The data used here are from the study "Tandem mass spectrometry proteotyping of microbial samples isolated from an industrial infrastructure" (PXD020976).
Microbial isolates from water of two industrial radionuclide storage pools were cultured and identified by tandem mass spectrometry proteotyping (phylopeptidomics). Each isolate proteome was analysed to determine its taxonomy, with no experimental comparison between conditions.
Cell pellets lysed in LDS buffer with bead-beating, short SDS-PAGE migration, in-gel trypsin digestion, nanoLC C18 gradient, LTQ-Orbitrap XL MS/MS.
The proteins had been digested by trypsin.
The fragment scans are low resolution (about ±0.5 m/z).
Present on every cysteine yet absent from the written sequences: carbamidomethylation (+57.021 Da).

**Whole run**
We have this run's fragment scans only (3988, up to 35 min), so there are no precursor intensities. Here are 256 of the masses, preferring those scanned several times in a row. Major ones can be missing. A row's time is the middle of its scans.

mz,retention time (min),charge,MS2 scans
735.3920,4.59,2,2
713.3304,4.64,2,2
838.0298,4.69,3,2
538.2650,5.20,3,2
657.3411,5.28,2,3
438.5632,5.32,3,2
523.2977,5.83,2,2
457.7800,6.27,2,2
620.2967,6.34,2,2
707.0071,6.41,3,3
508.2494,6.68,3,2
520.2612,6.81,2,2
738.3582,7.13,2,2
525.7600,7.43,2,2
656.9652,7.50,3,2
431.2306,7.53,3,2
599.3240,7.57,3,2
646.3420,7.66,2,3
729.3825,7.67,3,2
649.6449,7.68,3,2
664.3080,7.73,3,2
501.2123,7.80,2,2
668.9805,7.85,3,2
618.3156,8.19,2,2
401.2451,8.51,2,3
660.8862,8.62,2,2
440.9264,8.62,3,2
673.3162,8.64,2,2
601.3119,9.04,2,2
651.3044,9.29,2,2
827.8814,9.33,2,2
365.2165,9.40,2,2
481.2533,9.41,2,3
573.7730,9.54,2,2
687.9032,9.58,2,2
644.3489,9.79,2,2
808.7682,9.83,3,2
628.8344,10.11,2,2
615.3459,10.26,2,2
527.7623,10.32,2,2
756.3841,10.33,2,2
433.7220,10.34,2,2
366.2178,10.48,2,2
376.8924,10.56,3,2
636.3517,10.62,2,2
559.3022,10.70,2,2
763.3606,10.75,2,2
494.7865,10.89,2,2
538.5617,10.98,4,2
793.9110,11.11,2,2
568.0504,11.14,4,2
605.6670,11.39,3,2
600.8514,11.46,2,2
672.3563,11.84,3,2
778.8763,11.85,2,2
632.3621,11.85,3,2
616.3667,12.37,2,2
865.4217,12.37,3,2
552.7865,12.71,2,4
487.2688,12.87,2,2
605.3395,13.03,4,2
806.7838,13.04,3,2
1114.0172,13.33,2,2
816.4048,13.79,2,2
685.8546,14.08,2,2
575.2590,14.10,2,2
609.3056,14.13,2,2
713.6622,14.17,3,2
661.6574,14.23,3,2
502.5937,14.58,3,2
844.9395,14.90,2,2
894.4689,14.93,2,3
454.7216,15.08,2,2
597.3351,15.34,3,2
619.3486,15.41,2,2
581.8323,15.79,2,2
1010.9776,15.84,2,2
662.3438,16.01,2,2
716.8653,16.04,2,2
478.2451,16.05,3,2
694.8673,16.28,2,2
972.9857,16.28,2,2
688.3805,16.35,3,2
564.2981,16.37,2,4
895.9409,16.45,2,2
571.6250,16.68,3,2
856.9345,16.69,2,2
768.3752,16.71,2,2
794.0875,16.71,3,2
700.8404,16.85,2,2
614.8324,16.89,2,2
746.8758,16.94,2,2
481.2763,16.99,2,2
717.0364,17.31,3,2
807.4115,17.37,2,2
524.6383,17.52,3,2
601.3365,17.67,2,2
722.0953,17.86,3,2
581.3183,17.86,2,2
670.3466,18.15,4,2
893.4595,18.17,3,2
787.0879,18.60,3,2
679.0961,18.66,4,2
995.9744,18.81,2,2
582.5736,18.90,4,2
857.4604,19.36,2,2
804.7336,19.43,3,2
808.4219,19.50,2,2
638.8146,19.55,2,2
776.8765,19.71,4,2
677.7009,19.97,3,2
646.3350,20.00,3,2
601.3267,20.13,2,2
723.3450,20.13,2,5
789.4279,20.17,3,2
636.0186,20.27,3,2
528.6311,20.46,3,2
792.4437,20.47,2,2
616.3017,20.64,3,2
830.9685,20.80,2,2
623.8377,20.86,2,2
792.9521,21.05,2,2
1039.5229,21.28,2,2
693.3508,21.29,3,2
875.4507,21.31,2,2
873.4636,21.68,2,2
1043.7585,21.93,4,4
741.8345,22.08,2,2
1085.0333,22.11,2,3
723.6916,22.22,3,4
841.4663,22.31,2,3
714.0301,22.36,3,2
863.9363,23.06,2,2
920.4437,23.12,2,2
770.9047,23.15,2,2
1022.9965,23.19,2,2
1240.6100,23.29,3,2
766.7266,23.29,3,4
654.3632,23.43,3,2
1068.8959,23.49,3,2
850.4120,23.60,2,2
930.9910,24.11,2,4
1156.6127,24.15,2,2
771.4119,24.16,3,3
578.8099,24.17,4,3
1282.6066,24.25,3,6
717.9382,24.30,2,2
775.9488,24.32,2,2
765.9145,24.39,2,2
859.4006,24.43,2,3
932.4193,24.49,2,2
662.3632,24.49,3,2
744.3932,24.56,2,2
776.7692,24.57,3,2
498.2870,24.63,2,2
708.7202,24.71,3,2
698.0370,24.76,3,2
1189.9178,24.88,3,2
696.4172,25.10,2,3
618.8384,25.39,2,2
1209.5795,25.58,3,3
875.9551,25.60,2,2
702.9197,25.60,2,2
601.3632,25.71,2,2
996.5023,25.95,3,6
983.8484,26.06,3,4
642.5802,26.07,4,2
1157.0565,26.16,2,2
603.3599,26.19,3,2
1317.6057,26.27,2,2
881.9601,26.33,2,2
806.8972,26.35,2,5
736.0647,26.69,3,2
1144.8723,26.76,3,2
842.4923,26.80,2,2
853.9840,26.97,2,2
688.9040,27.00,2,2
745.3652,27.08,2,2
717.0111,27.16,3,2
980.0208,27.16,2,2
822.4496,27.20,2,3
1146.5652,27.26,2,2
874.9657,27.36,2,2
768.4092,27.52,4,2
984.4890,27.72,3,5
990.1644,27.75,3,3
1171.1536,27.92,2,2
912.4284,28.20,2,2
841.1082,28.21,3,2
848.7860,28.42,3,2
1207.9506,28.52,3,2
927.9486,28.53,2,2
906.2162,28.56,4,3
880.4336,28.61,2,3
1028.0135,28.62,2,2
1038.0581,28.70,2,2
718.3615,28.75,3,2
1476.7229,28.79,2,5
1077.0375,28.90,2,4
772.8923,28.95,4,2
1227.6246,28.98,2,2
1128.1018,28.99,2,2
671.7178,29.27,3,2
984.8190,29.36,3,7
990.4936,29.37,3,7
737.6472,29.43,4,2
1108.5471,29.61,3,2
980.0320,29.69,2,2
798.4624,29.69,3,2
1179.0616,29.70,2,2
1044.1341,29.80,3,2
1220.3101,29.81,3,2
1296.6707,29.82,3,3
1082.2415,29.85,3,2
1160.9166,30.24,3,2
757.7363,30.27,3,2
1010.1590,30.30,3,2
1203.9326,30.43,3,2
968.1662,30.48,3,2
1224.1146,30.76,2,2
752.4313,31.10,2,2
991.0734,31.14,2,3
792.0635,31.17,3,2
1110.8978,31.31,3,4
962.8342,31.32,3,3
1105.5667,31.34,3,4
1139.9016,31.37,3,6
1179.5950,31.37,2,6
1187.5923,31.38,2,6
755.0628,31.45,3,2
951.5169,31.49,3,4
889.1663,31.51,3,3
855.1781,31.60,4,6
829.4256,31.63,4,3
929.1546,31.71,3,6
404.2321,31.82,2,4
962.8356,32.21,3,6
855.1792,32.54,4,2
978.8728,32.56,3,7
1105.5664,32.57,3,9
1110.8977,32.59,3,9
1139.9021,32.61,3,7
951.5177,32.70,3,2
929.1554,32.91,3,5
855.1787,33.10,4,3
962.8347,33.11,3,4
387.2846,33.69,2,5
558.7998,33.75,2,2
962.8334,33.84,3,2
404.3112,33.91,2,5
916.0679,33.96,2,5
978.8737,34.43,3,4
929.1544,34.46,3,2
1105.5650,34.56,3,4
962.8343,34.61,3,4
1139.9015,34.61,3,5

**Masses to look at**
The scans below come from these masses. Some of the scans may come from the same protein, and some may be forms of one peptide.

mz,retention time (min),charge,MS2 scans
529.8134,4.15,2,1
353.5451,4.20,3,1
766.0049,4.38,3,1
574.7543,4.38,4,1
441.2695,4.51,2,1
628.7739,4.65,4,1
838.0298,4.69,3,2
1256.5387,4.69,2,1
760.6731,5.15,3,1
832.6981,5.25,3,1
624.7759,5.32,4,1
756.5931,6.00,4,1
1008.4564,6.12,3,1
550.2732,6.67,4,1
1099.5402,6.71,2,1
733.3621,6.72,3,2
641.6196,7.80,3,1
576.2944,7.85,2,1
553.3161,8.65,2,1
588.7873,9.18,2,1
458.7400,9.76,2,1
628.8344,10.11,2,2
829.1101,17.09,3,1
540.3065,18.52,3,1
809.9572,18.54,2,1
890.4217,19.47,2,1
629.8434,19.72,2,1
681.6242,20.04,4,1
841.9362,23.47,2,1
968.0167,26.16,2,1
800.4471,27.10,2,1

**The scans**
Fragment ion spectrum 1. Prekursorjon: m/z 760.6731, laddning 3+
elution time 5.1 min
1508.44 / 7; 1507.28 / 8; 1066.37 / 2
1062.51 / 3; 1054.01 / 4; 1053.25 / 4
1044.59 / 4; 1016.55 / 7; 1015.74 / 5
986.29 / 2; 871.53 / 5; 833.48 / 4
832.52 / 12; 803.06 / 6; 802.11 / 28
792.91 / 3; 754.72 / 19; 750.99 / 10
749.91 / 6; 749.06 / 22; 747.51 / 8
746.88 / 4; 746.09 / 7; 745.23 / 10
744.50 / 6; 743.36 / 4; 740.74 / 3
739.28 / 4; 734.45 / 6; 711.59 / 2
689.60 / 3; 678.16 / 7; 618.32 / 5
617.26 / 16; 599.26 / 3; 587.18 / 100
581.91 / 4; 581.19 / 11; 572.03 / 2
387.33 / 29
Call: MTSSDRPGAGGSSGGSDRPGGSGSR - 90%
Source protein: Helix-turn-helix transcriptional regulator (DEE74_09190, A0A2P4RCT6, Ralstonia pickettii)
Ion assignments: 617.26 is y7 | 387.33 is y8++ +R | 689.60 is y16++ | 802.11 is y19++ +PGA | 678.16 is b6 | 1507.28 is b17 | 832.52 is b18++ +R | 1053.25 is b24++ | 599.26 is y7-H2O | 792.91 is y19-H2O++ | 745.23 is b17-H2O++ | 1044.59 is b24-H2O++ | 587.18 is y20+++ or b13-H2O++ | 618.32 is y7 isotope | 1508.44 is b17 isotope

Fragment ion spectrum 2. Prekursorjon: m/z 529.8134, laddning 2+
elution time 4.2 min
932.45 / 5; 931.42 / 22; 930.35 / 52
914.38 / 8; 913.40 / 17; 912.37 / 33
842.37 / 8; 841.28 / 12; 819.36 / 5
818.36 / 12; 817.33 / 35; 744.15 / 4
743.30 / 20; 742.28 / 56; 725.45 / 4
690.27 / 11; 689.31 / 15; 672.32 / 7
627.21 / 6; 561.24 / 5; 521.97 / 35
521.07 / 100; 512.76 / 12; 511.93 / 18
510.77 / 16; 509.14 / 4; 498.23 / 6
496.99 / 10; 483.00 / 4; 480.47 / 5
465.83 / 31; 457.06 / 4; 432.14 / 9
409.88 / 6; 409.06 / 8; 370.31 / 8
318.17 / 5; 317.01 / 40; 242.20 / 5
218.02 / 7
Call: KLKQEDVAK - 99%
Source protein: Helix-turn-helix transcriptional regulator (DEE74_09190, A0A2P4RCT6, Ralstonia pickettii)
Ion assignments: 218.02 is y2 +AK | 317.01 is y3 +V | 432.14 is y4 +D | 561.24 is y5 +E | 689.31 is y6 +Q | 817.33 is y7 +K | 409.06 is y7++ | 930.35 is y8 +L | 465.83 is y8++ | 242.20 is b2 +KL | 370.31 is b3 +K | 498.23 is b4 +Q | 627.21 is b5 +E | 742.28 is b6 +D | 841.28 is b7 +V | 912.37 is b8 +A | 672.32 is y6-NH3 | 521.07 is precursor-H2O++ | 743.30 is b6 isotope | 818.36 is y7 isotope | 842.37 is b7 isotope | 931.42 is y8 isotope

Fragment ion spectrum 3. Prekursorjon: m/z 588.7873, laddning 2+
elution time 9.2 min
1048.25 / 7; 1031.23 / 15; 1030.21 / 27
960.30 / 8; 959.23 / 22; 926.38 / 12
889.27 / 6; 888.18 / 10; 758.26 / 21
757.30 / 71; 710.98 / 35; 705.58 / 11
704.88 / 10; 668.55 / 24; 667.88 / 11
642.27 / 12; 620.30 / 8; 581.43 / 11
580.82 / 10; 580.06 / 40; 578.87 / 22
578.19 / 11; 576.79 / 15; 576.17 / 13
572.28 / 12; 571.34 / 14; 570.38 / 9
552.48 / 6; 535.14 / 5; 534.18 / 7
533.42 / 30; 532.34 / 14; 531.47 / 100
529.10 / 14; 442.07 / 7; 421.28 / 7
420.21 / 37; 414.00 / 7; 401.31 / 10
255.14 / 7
Call: DRELQDMAAK - 99%
Source protein: OmpH family outer membrane protein (GJQ57_15920, A0A7X2LAK6, Ralstonia pickettii)
Ion assignments: 420.21 is y4 | 531.47 is y9++ | 401.31 is b3 +DRE | 642.27 is b5 +LQ | 757.30 is b6 +D | 888.18 is b7 +M | 959.23 is b8 +A | 1030.21 is b9 +A | 255.14 is b2-NH3 | 580.06 is precursor-H2O++ | 421.28 is y4 isotope | 758.26 is b6 isotope | 889.27 is b7 isotope | 960.30 is b8 isotope | 1031.23 is b9 isotope

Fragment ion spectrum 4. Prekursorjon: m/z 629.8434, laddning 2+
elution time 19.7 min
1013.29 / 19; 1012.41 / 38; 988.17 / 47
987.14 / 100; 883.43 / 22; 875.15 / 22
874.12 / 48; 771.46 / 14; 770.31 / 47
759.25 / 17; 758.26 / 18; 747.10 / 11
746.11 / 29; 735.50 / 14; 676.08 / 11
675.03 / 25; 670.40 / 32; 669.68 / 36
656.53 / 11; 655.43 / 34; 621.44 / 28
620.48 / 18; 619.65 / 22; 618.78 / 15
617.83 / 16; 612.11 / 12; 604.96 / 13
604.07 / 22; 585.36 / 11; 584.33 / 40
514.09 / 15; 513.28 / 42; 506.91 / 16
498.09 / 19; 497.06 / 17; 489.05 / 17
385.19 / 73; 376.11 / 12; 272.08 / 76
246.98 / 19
Call: FVELDAAQLPR - 99%
Source protein: Lipoprotein (metQ_2, A0A2P4RIX0, Ralstonia pickettii)
Ion assignments: 272.08 is y2 +PR | 385.19 is y3 +L | 513.28 is y4 +Q | 584.33 is y5 +A | 655.43 is y6 +A | 770.31 is y7 +D | 883.43 is y8 +L | 1012.41 is y9 +E | 506.91 is y9++ | 246.98 is b2 +FV | 376.11 is b3 +E | 489.05 is b4 +L | 604.07 is b5 +D | 675.03 is b6 +A | 746.11 is b7 +A | 874.12 is b8 +Q | 514.09 is y4 isotope | 585.36 is y5 isotope | 656.53 is y6 isotope | 676.08 is b6 isotope | 747.10 is b7 isotope | 771.46 is y7 isotope | 875.15 is b8 isotope | 1013.29 is y9 isotope

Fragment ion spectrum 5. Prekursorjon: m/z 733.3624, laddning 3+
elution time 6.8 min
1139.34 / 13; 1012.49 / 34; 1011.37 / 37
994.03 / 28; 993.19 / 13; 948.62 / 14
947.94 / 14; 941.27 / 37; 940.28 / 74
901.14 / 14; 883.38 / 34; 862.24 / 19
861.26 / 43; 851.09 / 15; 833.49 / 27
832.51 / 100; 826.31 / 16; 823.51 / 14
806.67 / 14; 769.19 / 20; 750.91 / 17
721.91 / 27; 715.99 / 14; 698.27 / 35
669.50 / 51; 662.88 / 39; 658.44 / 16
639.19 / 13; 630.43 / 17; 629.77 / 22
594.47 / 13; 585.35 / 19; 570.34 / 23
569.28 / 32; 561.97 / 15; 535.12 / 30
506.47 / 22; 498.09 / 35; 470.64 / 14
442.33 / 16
Call: VIANHPTQPTQAGGGAEAGHER - 99%
Source protein: Helix-turn-helix transcriptional regulator (DEE74_09190, A0A2P4RCT6, Ralstonia pickettii)
Ion assignments: 498.09 is y4 | 569.28 is y5 +A | 698.27 is y6 +E | 769.19 is y7 +A | 826.31 is y8 +G | 883.38 is y9 +G | 442.33 is y9++ | 940.28 is y10 +G | 1011.37 is y11 +A | 506.47 is y11++ | 1139.34 is y12 +Q | 669.50 is y14++ +PT | 832.51 is y17++ +PTQ | 901.14 is y18++ +H | 993.19 is y20++ +AN | 662.88 is y20+++ | 535.12 is b5 | 861.26 is b8 +PTQ | 594.47 is b11++ +PTQ | 629.77 is b12++ +A | 658.44 is b13++ +G | 750.91 is b16++ +GGA | 851.09 is b18++ +EA | 947.94 is b20++ +GH | 585.35 is b11-H2O++ | 470.64 is y10++ or b9-H2O++ | 862.24 is b8 isotope | 941.27 is y10 isotope

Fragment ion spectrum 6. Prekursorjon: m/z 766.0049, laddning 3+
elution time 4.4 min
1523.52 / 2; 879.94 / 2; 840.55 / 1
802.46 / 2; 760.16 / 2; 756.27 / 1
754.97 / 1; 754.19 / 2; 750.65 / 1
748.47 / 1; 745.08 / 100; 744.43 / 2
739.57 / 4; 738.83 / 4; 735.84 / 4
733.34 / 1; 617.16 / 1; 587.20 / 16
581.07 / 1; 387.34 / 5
Call: M[Oxidation]TSSDRPGAGGSSGGSDRPGGSGSR - 60% or none of these - 40%
Source protein: Helix-turn-helix transcriptional regulator (DEE74_09190, A0A2P4RCT6, Ralstonia pickettii), if the peptide is right
Ion assignments: 1523.52 is b17 | 744.43 is y18-H2O++ | 587.20 is y20+++ or b19-H2O+++

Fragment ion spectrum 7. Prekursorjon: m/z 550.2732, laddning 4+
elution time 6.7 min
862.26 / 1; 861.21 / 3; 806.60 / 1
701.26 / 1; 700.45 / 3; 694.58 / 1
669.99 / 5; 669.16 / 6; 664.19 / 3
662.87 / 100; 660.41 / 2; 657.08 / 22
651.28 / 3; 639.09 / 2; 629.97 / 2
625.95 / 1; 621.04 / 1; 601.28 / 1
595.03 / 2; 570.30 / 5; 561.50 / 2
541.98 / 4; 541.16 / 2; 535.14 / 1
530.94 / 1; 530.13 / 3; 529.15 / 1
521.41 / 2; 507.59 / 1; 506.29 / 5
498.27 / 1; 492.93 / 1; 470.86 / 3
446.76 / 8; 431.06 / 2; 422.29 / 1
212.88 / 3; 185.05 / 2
Call: VIANHPTQPTQAGGGAEAGHER - 99%
Source protein: Helix-turn-helix transcriptional regulator (DEE74_09190, A0A2P4RCT6, Ralstonia pickettii)
Ion assignments: 506.29 is y11++ | 570.30 is y12++ +Q | 446.76 is y14+++ +PT | 662.87 is y20+++ | 700.45 is y21+++ +I | 660.41 is y14-H2O++ | 185.05 is a2 | 657.08 is y20-H2O+++ or y20-NH3+++

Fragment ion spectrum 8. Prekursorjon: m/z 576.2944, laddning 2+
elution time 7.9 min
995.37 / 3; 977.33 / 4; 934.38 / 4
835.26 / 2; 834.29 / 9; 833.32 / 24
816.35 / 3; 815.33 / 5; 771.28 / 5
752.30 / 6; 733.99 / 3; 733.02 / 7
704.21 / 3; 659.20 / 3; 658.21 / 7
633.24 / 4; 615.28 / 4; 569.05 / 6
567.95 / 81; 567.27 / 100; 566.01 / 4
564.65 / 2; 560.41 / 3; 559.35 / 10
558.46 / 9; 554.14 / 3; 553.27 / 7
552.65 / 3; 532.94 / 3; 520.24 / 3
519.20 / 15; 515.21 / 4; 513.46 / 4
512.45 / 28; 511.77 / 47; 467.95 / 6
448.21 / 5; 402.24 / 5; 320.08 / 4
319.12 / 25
Call: EAYLRAESGR - 99%
Source protein: Helix-turn-helix transcriptional regulator (DEE74_09190, A0A2P4RCT6, Ralstonia pickettii)
Ion assignments: 319.12 is y3 +SGR | 448.21 is y4 +E | 519.20 is y5 +A | 511.77 is y9++ | 633.24 is b5 | 704.21 is b6 +A | 833.32 is b7 +E | 977.33 is b9 +SG | 658.21 is y6-NH3 | 771.28 is y7-NH3 | 934.38 is y8-NH3 | 615.28 is b5-H2O | 815.33 is b7-H2O | 567.27 is precursor-H2O++ | 520.24 is y5 isotope | 659.20 is y6-NH3 isotope | 834.29 is b7 isotope

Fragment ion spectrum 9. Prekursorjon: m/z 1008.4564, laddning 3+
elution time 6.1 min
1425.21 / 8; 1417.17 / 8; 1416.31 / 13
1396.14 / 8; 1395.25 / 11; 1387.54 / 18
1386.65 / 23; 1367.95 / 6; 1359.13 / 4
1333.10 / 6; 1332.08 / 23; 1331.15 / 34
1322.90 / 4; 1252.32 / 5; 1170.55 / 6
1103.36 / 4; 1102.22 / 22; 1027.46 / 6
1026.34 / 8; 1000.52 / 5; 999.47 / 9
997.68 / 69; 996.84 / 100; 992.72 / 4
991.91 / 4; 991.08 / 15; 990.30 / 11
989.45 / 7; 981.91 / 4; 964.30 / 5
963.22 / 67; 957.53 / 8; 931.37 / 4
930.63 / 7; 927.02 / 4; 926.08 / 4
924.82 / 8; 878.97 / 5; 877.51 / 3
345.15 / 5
Call: HPQSAYHPGASHSQAGQQGAPHAGSSAEDR - 90%
Source protein: Helix-turn-helix transcriptional regulator (DEE74_09190, A0A2P4RCT6, Ralstonia pickettii)
Ion assignments: 1026.34 is y10 | 877.51 is y18++ | 989.45 is y20++ +SH | 1102.22 is y23++ +PGA | 1170.55 is y24++ +H | 1252.32 is y25++ +Y | 1331.15 is y27++ +SA | 1395.25 is y28++ +Q | 930.63 is y28+++ | 999.47 is b20++ | 1367.95 is b28++ | 1425.21 is b29++ +D | 345.15 is b3-H2O | 957.53 is b9-H2O | 990.30 is b20-H2O++ | 1416.31 is b29-H2O++ | 924.82 is y28-H2O+++ or y28-NH3+++ | 1027.46 is y10 isotope

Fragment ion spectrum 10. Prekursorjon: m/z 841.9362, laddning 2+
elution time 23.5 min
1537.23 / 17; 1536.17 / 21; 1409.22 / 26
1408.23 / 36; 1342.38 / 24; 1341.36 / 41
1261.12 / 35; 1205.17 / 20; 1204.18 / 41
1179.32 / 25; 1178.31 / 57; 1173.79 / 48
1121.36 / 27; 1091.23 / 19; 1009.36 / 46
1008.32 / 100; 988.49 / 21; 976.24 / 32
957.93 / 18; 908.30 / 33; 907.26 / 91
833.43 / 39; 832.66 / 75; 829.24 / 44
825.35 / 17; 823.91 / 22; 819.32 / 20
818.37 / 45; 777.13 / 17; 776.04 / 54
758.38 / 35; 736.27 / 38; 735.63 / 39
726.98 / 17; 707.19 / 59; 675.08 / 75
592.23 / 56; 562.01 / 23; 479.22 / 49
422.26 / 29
Call: IVEYGLTAEDLGFGAK - 99%
Source protein: H-NS histone family protein (DEE74_02225, A0A1C0XPJ2, Ralstonia pickettii)
Ion assignments: 422.26 is y4 | 479.22 is y5 +G | 592.23 is y6 +L | 707.19 is y7 +D | 907.26 is y9 +AE | 1008.32 is y10 +T | 1121.36 is y11 +L | 1178.31 is y12 +G | 1341.36 is y13 +Y | 735.63 is y14++ +E | 562.01 is b5 | 675.08 is b6 +L | 776.04 is b7 +T | 976.24 is b9 +AE | 1091.23 is b10 +D | 1204.18 is b11 +L | 1408.23 is b13 +GF | 829.24 is b8-H2O | 832.66 is precursor-H2O++ | 777.13 is b7 isotope | 908.30 is y9 isotope | 1009.36 is y10 isotope | 1179.32 is y12 isotope | 1205.17 is b11 isotope | 1342.38 is y13 isotope | 1409.22 is b13 isotope

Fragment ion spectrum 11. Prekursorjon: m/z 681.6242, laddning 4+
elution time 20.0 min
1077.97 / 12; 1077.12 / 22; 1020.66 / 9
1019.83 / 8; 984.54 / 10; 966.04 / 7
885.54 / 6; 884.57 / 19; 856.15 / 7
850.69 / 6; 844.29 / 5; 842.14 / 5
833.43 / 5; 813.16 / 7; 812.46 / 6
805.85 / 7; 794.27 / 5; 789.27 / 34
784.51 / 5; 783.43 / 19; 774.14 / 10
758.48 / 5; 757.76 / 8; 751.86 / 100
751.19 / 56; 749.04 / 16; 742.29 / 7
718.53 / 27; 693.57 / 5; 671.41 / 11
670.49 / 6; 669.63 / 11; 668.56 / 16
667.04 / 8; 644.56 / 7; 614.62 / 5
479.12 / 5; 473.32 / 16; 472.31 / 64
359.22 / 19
Call: ANLDPTKDGIAIESPKGPYANVIAIR - 90%
Source protein: Lipoprotein (metQ_2, A0A2P4RIX0, Ralstonia pickettii)
Ion assignments: 359.22 is y3 +AIR | 472.31 is y4 +I | 693.57 is y13++ | 757.76 is y14++ +E | 984.54 is b19++ | 1019.83 is b20++ +A | 1077.12 is b21++ +N | 718.53 is b21+++ | 751.86 is b22+++ +V | 789.27 is b23+++ +I | 749.04 is y14-H2O++ | 473.32 is y4 isotope

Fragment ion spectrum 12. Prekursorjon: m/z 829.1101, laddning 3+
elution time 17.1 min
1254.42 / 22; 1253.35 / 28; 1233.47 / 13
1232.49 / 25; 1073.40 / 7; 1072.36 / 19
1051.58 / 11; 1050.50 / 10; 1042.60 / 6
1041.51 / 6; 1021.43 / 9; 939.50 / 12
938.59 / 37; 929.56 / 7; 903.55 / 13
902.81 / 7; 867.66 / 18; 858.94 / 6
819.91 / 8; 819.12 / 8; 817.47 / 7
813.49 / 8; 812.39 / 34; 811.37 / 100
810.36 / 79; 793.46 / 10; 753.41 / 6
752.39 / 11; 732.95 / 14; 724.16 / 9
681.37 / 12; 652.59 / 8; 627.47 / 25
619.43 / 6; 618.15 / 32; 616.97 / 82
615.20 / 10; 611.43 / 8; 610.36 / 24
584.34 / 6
Call: NDITREPVLGSAPGGPTAAAPQPLR - 90%
Source protein: DUF898 domain-containing protein (R38712_01924, A0ABN9I1N8, Ralstonia pickettii)
Ion assignments: 610.36 is y5 | 681.37 is y6 +A | 752.39 is y7 +A | 1232.49 is y13 | 616.97 is y13++ | 652.59 is y14++ +A | 1072.36 is y22++ | 627.47 is b12++ | 732.95 is b15++ +PGG | 867.66 is b18++ +PTA | 902.81 is b19++ +A | 938.59 is b20++ +A | 929.56 is b20-H2O++ | 1021.43 is y10 or y21++ | 611.43 is y5 isotope | 753.41 is y7 isotope | 1233.47 is y13 isotope

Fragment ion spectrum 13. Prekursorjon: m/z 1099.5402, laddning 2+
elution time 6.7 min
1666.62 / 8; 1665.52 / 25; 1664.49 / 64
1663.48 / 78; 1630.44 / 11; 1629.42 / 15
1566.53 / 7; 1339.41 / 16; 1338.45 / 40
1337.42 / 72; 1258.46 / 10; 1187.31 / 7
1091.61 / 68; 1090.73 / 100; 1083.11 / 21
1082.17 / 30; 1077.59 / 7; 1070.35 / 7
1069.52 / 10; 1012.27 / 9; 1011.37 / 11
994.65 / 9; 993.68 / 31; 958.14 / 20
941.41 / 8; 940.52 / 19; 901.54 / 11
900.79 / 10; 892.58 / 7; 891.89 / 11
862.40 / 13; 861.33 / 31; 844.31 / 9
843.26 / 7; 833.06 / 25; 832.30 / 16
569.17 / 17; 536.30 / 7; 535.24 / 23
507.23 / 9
The same neutral mass as scan 5, at another charge and at about the same time. Shared peaks include scan 5's b5, b8, y5, y11, y17++, y18++ and y20++.
Call: VIANHPTQPTQAGGGAEAGHER - 90%
Source protein: Helix-turn-helix transcriptional regulator (DEE74_09190, A0A2P4RCT6, Ralstonia pickettii)
Ion assignments: 569.17 is y5 | 1011.37 is y11 | 1337.42 is y14 +PTQ | 1566.53 is y16 +TQ | 1663.48 is y17 +P | 832.30 is y17++ | 900.79 is y18++ +H | 993.68 is y20++ +AN | 535.24 is b5 | 861.33 is b8 +PTQ | 1187.31 is b11 +PTQ | 1258.46 is b12 +A | 891.89 is y18-H2O++ | 843.26 is b8-H2O | 844.31 is b8-NH3 | 507.23 is a5 | 940.52 is b9-H2O or y10 | 958.14 is y19++ or b9 | 1090.73 is precursor-H2O++ | 536.30 is b5 isotope | 862.40 is b8 isotope | 1012.27 is y11 isotope | 1338.45 is y14 isotope | 1664.49 is y17 isotope

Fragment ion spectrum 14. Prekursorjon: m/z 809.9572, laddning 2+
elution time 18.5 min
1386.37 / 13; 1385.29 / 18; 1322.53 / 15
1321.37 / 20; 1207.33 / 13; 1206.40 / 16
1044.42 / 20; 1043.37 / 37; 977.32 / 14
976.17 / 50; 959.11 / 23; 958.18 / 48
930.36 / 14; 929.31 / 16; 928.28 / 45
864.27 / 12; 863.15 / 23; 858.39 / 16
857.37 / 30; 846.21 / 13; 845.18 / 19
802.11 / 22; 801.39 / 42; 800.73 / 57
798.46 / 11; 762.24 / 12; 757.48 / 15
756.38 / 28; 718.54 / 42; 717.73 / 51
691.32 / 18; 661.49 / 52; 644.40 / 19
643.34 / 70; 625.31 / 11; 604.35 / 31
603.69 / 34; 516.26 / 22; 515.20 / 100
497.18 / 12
Call: ALIDYDATLKPALSK - 99%
Source protein: Small ribosomal subunit protein uS9 (rpsI, B2UFK2, Ralstonia pickettii)
Ion assignments: 515.20 is y5 | 643.34 is y6 +K | 756.38 is y7 +L | 857.37 is y8 +T | 928.28 is y9 +A | 1043.37 is y10 +D | 1206.40 is y11 +Y | 603.69 is y11++ | 1321.37 is y12 +D | 661.49 is y12++ | 717.73 is y13++ +I | 691.32 is b6 | 762.24 is b7 +A | 863.15 is b8 +T | 976.17 is b9 +L | 497.18 is y5-H2O | 625.31 is y6-H2O | 845.18 is b8-H2O | 958.18 is b9-H2O | 800.73 is precursor-H2O++ | 516.26 is y5 isotope | 644.40 is y6 isotope | 757.48 is y7 isotope | 846.21 is b8-H2O isotope | 858.39 is y8 isotope | 864.27 is b8 isotope | 929.31 is y9 isotope | 959.11 is b9-H2O isotope | 977.32 is b9 isotope | 1044.42 is y10 isotope | 1207.33 is y11 isotope | 1322.53 is y12 isotope

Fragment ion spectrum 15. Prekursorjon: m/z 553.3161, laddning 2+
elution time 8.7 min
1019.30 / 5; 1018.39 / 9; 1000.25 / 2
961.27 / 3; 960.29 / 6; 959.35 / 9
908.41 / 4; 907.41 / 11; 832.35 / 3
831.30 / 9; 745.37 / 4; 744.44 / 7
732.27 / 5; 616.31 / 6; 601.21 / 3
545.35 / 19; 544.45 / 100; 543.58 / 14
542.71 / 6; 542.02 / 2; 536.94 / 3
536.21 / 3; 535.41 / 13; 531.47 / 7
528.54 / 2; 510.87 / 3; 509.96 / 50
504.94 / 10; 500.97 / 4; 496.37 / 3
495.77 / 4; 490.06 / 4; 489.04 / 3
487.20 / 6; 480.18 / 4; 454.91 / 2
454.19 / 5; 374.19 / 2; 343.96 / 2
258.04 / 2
Call: PTYKEIVQK - 99%
Source protein: H-NS histone family protein (DEE74_02225, A0A1C0XPJ2, Ralstonia pickettii)
Ion assignments: 374.19 is y3 +VQK | 487.20 is y4 +I | 616.31 is y5 +E | 744.44 is y6 +K | 907.41 is y7 +Y | 454.19 is y7++ | 504.94 is y8++ +T | 490.06 is b4 | 732.27 is b6 +EI | 831.30 is b7 +V | 959.35 is b8 +Q | 258.04 is y2-NH3 | 343.96 is b3-H2O | 601.21 is b5-H2O | 544.45 is precursor-H2O++ | 832.35 is b7 isotope | 908.41 is y7 isotope | 960.29 is b8 isotope

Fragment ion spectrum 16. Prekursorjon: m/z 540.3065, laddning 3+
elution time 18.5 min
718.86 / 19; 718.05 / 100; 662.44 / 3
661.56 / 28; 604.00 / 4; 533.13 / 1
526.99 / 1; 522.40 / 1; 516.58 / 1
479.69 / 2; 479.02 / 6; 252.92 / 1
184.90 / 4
The same neutral mass as scan 14, in a different charge state and at about the same time. The peaks in common include scan 14's y11++, y12++ and y13++.
Call: ALIDYDATLKPALSK - 90%
Source protein: Small ribosomal subunit protein uS9 (rpsI, B2UFK2, Ralstonia pickettii)
Ion assignments: 604.00 is y11++ | 661.56 is y12++ +D | 718.05 is y13++ +I | 479.02 is y13+++ | 184.90 is b2 +AL

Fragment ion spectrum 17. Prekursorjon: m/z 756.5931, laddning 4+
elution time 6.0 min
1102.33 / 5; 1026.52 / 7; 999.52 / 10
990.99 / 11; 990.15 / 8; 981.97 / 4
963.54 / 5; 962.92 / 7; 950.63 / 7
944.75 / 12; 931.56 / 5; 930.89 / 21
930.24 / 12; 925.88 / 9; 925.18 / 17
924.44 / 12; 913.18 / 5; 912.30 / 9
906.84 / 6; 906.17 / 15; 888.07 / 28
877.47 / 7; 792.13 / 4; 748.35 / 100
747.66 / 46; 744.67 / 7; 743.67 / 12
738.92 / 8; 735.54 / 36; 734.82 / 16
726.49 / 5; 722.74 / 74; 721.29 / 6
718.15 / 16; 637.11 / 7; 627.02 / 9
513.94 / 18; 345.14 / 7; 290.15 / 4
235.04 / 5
The same neutral mass as scan 9, in a different charge state and at about the same time. Recurring here: that scan's b20++, y10, y18++ and y23++.
Call: HPQSAYHPGASHSQAGQQGAPHAGSSAEDR - 90%
Source protein: Helix-turn-helix transcriptional regulator (DEE74_09190, A0A2P4RCT6, Ralstonia pickettii)
Ion assignments: 290.15 is y2 +DR | 721.29 is y7 | 1026.52 is y10 +PHA | 877.47 is y18++ | 1102.33 is y23++ | 888.07 is y27+++ | 962.92 is y29+++ +PQ | 235.04 is b2 +HP | 743.67 is b14++ | 999.52 is b20++ | 950.63 is b29+++ | 345.14 is b3-H2O | 912.30 is b28+++ or y9-NH3

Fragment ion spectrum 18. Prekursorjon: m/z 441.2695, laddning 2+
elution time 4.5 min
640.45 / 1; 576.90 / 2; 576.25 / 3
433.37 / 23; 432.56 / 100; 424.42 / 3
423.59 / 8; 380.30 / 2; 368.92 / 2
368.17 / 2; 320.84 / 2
Call: QLHSLRK - 90%
Source protein: Helix-turn-helix transcriptional regulator (DEE74_09190, A0A2P4RCT6, Ralstonia pickettii)
Ion assignments: 320.84 is y5++ | 432.56 is precursor-H2O++

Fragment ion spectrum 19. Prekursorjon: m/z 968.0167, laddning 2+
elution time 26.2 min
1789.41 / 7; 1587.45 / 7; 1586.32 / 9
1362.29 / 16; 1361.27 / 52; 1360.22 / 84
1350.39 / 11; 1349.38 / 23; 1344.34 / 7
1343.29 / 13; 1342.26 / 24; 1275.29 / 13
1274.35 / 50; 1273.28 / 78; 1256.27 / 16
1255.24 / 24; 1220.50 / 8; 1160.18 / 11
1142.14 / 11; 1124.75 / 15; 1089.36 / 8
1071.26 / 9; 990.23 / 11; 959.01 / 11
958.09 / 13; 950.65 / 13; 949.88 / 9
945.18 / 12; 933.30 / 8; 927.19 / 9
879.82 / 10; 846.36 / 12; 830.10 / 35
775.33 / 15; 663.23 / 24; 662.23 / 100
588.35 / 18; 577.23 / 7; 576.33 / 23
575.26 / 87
Call: ATLVALQTFGSALSPEAMK - 90%
Source protein: Transcriptional regulator (DEE74_21630, A0A9Q3LVV2, Ralstonia pickettii)
Ion assignments: 575.26 is y5 | 662.23 is y6 +S | 775.33 is y7 +L | 846.36 is y8 +A | 933.30 is y9 +S | 990.23 is y10 +G | 1089.36 is b11 | 1220.50 is y12-H2O | 576.33 is y5 isotope | 663.23 is y6 isotope

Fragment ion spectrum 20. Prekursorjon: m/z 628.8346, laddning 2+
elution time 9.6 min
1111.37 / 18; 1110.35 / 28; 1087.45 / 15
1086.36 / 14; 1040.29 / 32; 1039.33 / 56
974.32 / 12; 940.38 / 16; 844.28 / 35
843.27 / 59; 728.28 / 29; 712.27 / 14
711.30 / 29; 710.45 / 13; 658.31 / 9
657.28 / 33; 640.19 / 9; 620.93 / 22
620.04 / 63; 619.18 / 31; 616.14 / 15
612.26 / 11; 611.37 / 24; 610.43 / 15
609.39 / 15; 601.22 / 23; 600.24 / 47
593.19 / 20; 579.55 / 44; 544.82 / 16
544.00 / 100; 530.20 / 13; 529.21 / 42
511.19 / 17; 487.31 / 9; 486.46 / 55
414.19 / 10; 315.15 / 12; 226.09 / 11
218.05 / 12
Call: VADKDQPWVAK - 99%
Source protein: Lipoprotein (metQ_2, A0A2P4RIX0, Ralstonia pickettii)
Ion assignments: 218.05 is y2 +AK | 600.24 is y5 +PWV | 728.28 is y6 +Q | 843.27 is y7 +D | 486.46 is y8++ +K | 1086.36 is y9 +D | 544.00 is y9++ | 579.55 is y10++ +A | 414.19 is b4 | 529.21 is b5 +D | 657.28 is b6 +Q | 940.38 is b8 +PW | 1039.33 is b9 +V | 1110.35 is b10 +A | 711.30 is y6-NH3 | 511.19 is b5-H2O | 640.19 is b6-NH3 | 620.04 is precursor-H2O++ | 530.20 is b5 isotope | 601.22 is y5 isotope | 658.31 is b6 isotope | 712.27 is y6-NH3 isotope | 844.28 is y7 isotope | 1040.29 is b9 isotope | 1111.37 is b10 isotope

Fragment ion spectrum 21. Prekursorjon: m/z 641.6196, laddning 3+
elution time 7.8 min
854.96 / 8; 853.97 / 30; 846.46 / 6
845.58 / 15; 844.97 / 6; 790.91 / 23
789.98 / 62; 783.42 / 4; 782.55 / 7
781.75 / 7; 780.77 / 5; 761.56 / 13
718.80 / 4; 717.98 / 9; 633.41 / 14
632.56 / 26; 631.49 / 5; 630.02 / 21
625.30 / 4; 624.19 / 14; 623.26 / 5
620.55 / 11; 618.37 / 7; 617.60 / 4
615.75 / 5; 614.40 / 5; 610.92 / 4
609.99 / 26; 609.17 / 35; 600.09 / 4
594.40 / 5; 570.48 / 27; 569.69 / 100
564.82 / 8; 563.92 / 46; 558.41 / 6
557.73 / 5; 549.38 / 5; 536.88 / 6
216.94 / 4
Call: SEQGSM[Oxidation]GGTGGGHGLAGQYR - 90%
Source protein: Helix-turn-helix transcriptional regulator (DEE74_09190, A0A2P4RCT6, Ralstonia pickettii)
Ion assignments: 594.40 is y5 | 536.88 is y11++ | 615.75 is y13++ +GT | 717.98 is y15++ +M[Oxidation]G | 761.56 is y16++ +S | 789.98 is y17++ +G | 853.97 is y18++ +Q | 569.69 is y18+++ | 216.94 is b2 +SE | 609.17 is b14++

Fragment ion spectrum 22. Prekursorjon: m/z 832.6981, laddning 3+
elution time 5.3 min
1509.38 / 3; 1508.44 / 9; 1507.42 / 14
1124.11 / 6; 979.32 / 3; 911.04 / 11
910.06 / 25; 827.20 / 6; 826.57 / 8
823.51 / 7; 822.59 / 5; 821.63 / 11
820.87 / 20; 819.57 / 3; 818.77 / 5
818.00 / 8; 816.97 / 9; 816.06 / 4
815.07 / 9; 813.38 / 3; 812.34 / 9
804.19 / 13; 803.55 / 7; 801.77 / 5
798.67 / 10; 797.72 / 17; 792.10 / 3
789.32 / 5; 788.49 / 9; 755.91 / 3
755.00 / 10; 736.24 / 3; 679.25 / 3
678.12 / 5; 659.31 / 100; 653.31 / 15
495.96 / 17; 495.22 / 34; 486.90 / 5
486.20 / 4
Compared with scan 1, this peptide measures about 216.07 Da heavier. The peaks in common include scan 1's b6 and b17. Moved by the same mass, divided by the ion's charge: that scan's y8++ to 495.22 (y10++ here), y19++ to 910.06 (y21++ here).
Call: MTSSDRPGAGGSSGGSDRPGGSGSRES - 60% or none of these - 40%
Source protein: Helix-turn-helix transcriptional regulator (DEE74_09190, A0A2P4RCT6, Ralstonia pickettii), if the peptide is right
Ion assignments: 736.24 is y8 | 495.22 is y10++ +RP | 910.06 is y21++ | 659.31 is y22+++ +R | 678.12 is b6 | 1507.42 is b17 | 788.49 is y18-H2O++ | 823.51 is b18-H2O++ | 653.31 is y14++ or b15++ | 797.72 is y18++ or b26+++ | 1508.44 is b17 isotope

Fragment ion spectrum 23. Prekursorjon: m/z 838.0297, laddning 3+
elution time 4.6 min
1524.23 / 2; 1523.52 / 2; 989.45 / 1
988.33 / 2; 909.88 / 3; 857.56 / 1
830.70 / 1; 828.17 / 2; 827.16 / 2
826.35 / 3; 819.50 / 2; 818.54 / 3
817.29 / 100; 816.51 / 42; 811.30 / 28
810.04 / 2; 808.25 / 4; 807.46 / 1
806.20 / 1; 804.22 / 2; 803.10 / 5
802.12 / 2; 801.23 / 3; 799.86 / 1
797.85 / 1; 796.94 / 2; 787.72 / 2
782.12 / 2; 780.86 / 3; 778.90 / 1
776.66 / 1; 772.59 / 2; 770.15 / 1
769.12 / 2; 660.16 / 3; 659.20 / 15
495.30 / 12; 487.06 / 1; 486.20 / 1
Call: M[Oxidation]TSSDRPGAGGSSGGSDRPGGSGSRES - 60% or none of these - 40%
Source protein: Helix-turn-helix transcriptional regulator (DEE74_09190, A0A2P4RCT6, Ralstonia pickettii), if the peptide is right
Ion assignments: 495.30 is y10++ | 769.12 is y17++ | 909.88 is y21++ | 988.33 is y22++ +R | 659.20 is y22+++ | 803.10 is b26+++ | 816.51 is y9-NH3

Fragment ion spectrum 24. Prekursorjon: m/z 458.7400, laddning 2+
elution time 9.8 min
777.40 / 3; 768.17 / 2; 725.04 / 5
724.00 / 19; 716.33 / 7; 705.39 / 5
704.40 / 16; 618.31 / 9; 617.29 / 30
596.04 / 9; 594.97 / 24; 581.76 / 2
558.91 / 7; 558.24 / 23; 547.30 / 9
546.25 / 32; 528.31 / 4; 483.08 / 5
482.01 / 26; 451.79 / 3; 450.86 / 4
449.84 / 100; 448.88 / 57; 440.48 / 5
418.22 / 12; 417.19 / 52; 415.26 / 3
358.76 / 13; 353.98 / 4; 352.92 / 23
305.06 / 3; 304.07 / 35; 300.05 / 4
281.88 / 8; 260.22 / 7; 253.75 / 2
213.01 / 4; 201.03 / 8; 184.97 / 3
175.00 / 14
Call: EAVAEIER - 99%
Source protein: Helix-turn-helix transcriptional regulator (DEE74_09190, A0A2P4RCT6, Ralstonia pickettii)
Ion assignments: 175.00 is y1 +R | 304.07 is y2 +E | 417.19 is y3 +I | 546.25 is y4 +E | 617.29 is y5 +A | 716.33 is y6 +V | 358.76 is y6++ | 201.03 is b2 +EA | 300.05 is b3 +V | 528.31 is y4-H2O | 449.84 is precursor-H2O++ | 418.22 is y3 isotope | 547.30 is y4 isotope | 618.31 is y5 isotope

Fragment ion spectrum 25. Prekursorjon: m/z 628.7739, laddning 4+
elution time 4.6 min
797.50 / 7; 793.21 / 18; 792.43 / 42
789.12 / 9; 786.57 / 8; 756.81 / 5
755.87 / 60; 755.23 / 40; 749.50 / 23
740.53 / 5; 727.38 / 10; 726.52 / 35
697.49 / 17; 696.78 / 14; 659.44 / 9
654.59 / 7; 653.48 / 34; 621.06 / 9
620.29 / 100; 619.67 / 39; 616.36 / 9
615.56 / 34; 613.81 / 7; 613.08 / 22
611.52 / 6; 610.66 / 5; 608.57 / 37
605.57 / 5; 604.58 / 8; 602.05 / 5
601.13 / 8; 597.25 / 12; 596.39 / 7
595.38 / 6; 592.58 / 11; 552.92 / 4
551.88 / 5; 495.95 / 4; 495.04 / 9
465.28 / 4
Call: M[Oxidation]TSSDRPGAGGSSGGSDRPGGSGSRES - 95%
Source protein: Helix-turn-helix transcriptional regulator (DEE74_09190, A0A2P4RCT6, Ralstonia pickettii)
Ion assignments: 653.48 is y14++ | 696.78 is y15++ +S | 740.53 is y16++ +S | 726.52 is y24+++

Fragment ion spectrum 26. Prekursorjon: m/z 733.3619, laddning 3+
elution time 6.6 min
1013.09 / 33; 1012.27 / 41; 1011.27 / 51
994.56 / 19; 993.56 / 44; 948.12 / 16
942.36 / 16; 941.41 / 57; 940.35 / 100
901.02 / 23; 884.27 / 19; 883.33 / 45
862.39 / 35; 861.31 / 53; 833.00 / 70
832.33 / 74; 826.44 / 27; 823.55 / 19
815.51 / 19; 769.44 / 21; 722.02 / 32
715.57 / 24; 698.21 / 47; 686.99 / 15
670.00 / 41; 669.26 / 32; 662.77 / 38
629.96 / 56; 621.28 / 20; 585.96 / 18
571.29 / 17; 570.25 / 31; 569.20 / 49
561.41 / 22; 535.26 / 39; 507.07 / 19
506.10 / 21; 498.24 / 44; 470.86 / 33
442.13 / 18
Same precursor as scan 5 and at about the same time. The peaks in common include that scan's y10, y11, y11++, y14++, y17++, y18++, y20++ and y20+++.
Call: VIANHPTQPTQAGGGAEAGHER - 99%
Source protein: Helix-turn-helix transcriptional regulator (DEE74_09190, A0A2P4RCT6, Ralstonia pickettii)
Ion assignments: 498.24 is y4 | 569.20 is y5 +A | 698.21 is y6 +E | 769.44 is y7 +A | 826.44 is y8 +G | 883.33 is y9 +G | 442.13 is y9++ | 940.35 is y10 +G | 1011.27 is y11 +A | 506.10 is y11++ | 669.26 is y14++ +PTQ | 832.33 is y17++ +PTQ | 901.02 is y18++ +H | 993.56 is y20++ +AN | 662.77 is y20+++ | 535.26 is b5 | 861.31 is b8 +PTQ | 629.96 is b12++ | 686.99 is b14++ +GG | 715.57 is b15++ +G | 815.51 is b17++ +AE | 948.12 is b20++ +AGH | 561.41 is y12-H2O++ | 823.55 is y17-H2O++ | 862.39 is b8 isotope | 884.27 is y9 isotope | 941.41 is y10 isotope | 1012.27 is y11 isotope

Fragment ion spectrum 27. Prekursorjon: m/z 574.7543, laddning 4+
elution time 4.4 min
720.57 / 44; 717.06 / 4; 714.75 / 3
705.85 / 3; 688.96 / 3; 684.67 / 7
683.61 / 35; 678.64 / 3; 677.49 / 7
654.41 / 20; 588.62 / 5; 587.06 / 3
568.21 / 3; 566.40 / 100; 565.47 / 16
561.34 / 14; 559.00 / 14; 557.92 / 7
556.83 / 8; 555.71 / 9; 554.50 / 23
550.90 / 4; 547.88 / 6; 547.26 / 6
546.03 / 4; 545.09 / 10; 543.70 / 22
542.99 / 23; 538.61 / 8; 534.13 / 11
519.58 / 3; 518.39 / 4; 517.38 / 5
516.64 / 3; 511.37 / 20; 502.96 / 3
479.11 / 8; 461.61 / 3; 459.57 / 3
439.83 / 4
Call: M[Oxidation]TSSDRPGAGGSSGGSDRPGGSGSR - 90%
Source protein: Helix-turn-helix transcriptional regulator (DEE74_09190, A0A2P4RCT6, Ralstonia pickettii)
Ion assignments: 683.61 is y23+++

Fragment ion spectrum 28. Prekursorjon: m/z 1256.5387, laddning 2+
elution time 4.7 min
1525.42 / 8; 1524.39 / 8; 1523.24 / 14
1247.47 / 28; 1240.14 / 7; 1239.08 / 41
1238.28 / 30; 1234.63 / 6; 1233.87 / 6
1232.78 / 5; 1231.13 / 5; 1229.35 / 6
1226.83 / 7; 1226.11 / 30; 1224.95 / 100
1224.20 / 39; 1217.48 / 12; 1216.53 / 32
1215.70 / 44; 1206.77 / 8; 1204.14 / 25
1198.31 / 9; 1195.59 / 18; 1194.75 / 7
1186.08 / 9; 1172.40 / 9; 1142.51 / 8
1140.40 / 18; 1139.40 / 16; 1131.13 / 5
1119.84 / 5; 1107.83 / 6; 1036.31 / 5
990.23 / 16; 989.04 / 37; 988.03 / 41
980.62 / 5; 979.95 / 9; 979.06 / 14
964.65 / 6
Call: M[Oxidation]TSSDRPGAGGSSGGSDRPGGSGSRES - 60% or none of these - 40%
Source protein: Helix-turn-helix transcriptional regulator (DEE74_09190, A0A2P4RCT6, Ralstonia pickettii), if the peptide is right
Ion assignments: 988.03 is y22++ | 1204.14 is b26++ | 979.06 is y22-H2O++

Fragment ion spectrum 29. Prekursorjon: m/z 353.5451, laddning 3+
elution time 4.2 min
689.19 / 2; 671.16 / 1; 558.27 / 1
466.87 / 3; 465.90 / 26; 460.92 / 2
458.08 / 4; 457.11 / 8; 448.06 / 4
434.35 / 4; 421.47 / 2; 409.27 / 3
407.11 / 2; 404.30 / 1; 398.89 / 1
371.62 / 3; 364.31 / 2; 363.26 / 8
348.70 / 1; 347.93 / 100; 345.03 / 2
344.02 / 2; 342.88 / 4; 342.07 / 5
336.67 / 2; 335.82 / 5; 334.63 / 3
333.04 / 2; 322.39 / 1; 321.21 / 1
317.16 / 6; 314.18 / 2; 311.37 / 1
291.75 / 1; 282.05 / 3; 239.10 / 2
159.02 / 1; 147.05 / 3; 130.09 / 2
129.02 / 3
Same neutral mass as scan 2, in a different charge state and at about the same time. Recurring here: that scan's y3, y7++ and y8++.
Call: KLKQEDVAK - 99%
Source protein: Helix-turn-helix transcriptional regulator (DEE74_09190, A0A2P4RCT6, Ralstonia pickettii)
Ion assignments: 147.05 is y1 +K | 317.16 is y3 +VA | 409.27 is y7++ | 465.90 is y8++ +L | 314.18 is b5++ | 371.62 is b6++ +D | 129.02 is y1-H2O | 457.11 is b8++ or y8-H2O++ | 347.93 is precursor-H2O+++

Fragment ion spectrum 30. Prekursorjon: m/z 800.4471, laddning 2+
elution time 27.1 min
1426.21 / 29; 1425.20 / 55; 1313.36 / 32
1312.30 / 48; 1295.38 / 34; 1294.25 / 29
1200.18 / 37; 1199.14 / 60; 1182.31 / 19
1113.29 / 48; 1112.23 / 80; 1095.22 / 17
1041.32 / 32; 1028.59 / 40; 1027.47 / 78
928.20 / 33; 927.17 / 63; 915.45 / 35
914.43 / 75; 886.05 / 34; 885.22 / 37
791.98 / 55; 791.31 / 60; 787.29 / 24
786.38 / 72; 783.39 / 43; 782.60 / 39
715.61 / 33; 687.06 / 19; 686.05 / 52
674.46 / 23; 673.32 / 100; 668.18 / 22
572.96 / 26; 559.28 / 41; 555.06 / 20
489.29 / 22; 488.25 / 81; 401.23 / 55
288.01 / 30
Call: AVESWLQLNASLLR - 99%
Source protein: Transcriptional regulator (DEE74_21630, A0A9Q3LVV2, Ralstonia pickettii)
Ion assignments: 288.01 is y2 +LR | 401.23 is y3 +L | 488.25 is y4 +S | 559.28 is y5 +A | 673.32 is y6 +N | 786.38 is y7 +L | 914.43 is y8 +Q | 1027.47 is y9 +L | 715.61 is y12++ +ESW | 572.96 is b5 | 686.05 is b6 +L | 927.17 is b8 +QL | 1041.32 is b9 +N | 555.06 is b5-H2O | 668.18 is b6-H2O | 1182.31 is b11-NH3 | 791.31 is precursor-H2O++ | 489.29 is y4 isotope | 674.46 is y6 isotope | 687.06 is b6 isotope | 787.29 is y7 isotope | 915.45 is y8 isotope | 928.20 is b8 isotope | 1028.59 is y9 isotope

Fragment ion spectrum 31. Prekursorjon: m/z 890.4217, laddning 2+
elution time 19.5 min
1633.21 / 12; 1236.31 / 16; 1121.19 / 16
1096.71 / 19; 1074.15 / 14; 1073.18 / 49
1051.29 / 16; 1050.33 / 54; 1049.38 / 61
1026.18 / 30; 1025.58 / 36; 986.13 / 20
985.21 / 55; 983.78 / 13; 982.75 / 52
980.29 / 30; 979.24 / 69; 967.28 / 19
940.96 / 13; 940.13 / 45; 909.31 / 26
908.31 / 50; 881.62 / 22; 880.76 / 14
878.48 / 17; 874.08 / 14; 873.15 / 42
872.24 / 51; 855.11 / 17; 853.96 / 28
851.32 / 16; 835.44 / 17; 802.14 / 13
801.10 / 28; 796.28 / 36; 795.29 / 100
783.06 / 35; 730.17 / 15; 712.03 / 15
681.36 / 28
Call: SLDDLDAAAINGNYAEK - 90%
Source protein: Lipoprotein (metQ_2, A0A2P4RIX0, Ralstonia pickettii)
Ion assignments: 681.36 is y6 | 795.29 is y7 +N | 908.31 is y8 +I | 979.24 is y9 +A | 1050.33 is y10 +A | 1121.19 is y11 +A | 1236.31 is y12 +D | 730.17 is b7 | 801.10 is b8 +A | 872.24 is b9 +A | 985.21 is b10 +I | 712.03 is b7-H2O | 967.28 is b10-H2O | 796.28 is y7 isotope | 802.14 is b8 isotope | 909.31 is y8 isotope | 980.29 is y9 isotope | 986.13 is b10 isotope | 1051.29 is y10 isotope

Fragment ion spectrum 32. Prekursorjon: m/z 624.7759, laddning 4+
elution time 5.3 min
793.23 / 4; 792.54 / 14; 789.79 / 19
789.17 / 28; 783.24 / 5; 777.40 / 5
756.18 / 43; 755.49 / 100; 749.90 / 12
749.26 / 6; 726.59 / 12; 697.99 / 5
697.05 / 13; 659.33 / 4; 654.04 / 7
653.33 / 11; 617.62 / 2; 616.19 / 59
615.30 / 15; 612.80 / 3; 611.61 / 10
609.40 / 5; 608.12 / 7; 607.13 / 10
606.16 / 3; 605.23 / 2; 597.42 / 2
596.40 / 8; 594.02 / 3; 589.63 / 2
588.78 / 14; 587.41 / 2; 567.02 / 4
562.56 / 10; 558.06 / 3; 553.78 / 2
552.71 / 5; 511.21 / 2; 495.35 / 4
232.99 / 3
Call: MTSSDRPGAGGSSGGSDRPGGSGSRES - 90%
Source protein: Helix-turn-helix transcriptional regulator (DEE74_09190, A0A2P4RCT6, Ralstonia pickettii)
Ion assignments: 495.35 is y10++ | 607.13 is y21+++ | 726.59 is y24+++ +SDR | 755.49 is y25+++ +S | 232.99 is b2 +MT | 653.33 is y14++ or b15++ | 697.05 is y15++ or b16++ | 789.17 is y26+++ or y18-NH3++

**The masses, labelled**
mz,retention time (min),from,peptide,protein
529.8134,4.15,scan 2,KLKQEDVAK,Helix-turn-helix transcriptional regulator (A0A2P4RCT6)
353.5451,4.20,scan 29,KLKQEDVAK,Helix-turn-helix transcriptional regulator (A0A2P4RCT6)
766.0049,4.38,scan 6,M[Oxidation]TSSDRPGAGGSSGGSDRPGGSGSR (uncertain),"Helix-turn-helix transcriptional regulator (A0A2P4RCT6), if the peptide is right"
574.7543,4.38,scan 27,M[Oxidation]TSSDRPGAGGSSGGSDRPGGSGSR,Helix-turn-helix transcriptional regulator (A0A2P4RCT6)
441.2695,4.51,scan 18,QLHSLRK,Helix-turn-helix transcriptional regulator (A0A2P4RCT6)
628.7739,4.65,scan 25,M[Oxidation]TSSDRPGAGGSSGGSDRPGGSGSRES,Helix-turn-helix transcriptional regulator (A0A2P4RCT6)
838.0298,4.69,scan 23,M[Oxidation]TSSDRPGAGGSSGGSDRPGGSGSRES (uncertain),"Helix-turn-helix transcriptional regulator (A0A2P4RCT6), if the peptide is right"
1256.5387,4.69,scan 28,M[Oxidation]TSSDRPGAGGSSGGSDRPGGSGSRES (uncertain),"Helix-turn-helix transcriptional regulator (A0A2P4RCT6), if the peptide is right"
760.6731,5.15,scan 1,MTSSDRPGAGGSSGGSDRPGGSGSR,Helix-turn-helix transcriptional regulator (A0A2P4RCT6)
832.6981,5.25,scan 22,MTSSDRPGAGGSSGGSDRPGGSGSRES (uncertain),"Helix-turn-helix transcriptional regulator (A0A2P4RCT6), if the peptide is right"
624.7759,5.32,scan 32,MTSSDRPGAGGSSGGSDRPGGSGSRES,Helix-turn-helix transcriptional regulator (A0A2P4RCT6)
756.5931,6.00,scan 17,HPQSAYHPGASHSQAGQQGAPHAGSSAEDR,Helix-turn-helix transcriptional regulator (A0A2P4RCT6)
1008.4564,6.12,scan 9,HPQSAYHPGASHSQAGQQGAPHAGSSAEDR,Helix-turn-helix transcriptional regulator (A0A2P4RCT6)
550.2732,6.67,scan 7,VIANHPTQPTQAGGGAEAGHER,Helix-turn-helix transcriptional regulator (A0A2P4RCT6)
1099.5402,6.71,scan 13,VIANHPTQPTQAGGGAEAGHER,Helix-turn-helix transcriptional regulator (A0A2P4RCT6)
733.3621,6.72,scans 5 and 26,VIANHPTQPTQAGGGAEAGHER,Helix-turn-helix transcriptional regulator (A0A2P4RCT6)
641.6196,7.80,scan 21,SEQGSM[Oxidation]GGTGGGHGLAGQYR,Helix-turn-helix transcriptional regulator (A0A2P4RCT6)
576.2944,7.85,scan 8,EAYLRAESGR,Helix-turn-helix transcriptional regulator (A0A2P4RCT6)
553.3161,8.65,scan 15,PTYKEIVQK,H-NS histone family protein (A0A1C0XPJ2)
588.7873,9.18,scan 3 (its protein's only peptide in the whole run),DRELQDMAAK,OmpH family outer membrane protein (A0A7X2LAK6) (rests on one peptide)
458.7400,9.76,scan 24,EAVAEIER,Helix-turn-helix transcriptional regulator (A0A2P4RCT6)
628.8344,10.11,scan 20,VADKDQPWVAK,Lipoprotein (A0A2P4RIX0)
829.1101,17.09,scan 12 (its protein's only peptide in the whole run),NDITREPVLGSAPGGPTAAAPQPLR,DUF898 domain-containing protein (A0ABN9I1N8) (rests on one peptide)
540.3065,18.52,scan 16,ALIDYDATLKPALSK,rpsI
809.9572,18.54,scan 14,ALIDYDATLKPALSK,rpsI
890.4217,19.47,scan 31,SLDDLDAAAINGNYAEK,Lipoprotein (A0A2P4RIX0)
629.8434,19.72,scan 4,FVELDAAQLPR,Lipoprotein (A0A2P4RIX0)
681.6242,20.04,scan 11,ANLDPTKDGIAIESPKGPYANVIAIR,Lipoprotein (A0A2P4RIX0)
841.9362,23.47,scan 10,IVEYGLTAEDLGFGAK,H-NS histone family protein (A0A1C0XPJ2)
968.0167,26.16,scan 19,ATLVALQTFGSALSPEAMK,Transcriptional regulator (A0A9Q3LVV2)
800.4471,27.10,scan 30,AVESWLQLNASLLR,Transcriptional regulator (A0A9Q3LVV2)

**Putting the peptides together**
- Scans 1, 2, 5, 7, 8, 9, 13, 17, 18, 21, 24, 25, 26, 27, 29 and 32: 9 peptides of Helix-turn-helix transcriptional regulator (DEE74_09190, A0A2P4RCT6, Ralstonia pickettii). These scans cover residues 7-13, 16-24, 31-40, 65-114, 119-148 and 151-177 of its 177 residues. Scans 6, 22, 23 and 28 may belong here too.
- Scans 4, 11, 20 and 31: 4 peptides of Lipoprotein (metQ_2, A0A2P4RIX0, Ralstonia pickettii). These scans cover residues 176-240 of its 266 residues.
- Scans 10 and 15: 2 peptides of H-NS histone family protein (DEE74_02225, A0A1C0XPJ2, Ralstonia pickettii). These scans cover residues 2-10 and 37-52 of its 102 residues.
- Scans 19 and 30: 2 peptides of Transcriptional regulator (DEE74_21630, A0A9Q3LVV2, Ralstonia pickettii). These scans cover residues 57-70 and 81-99 of its 295 residues.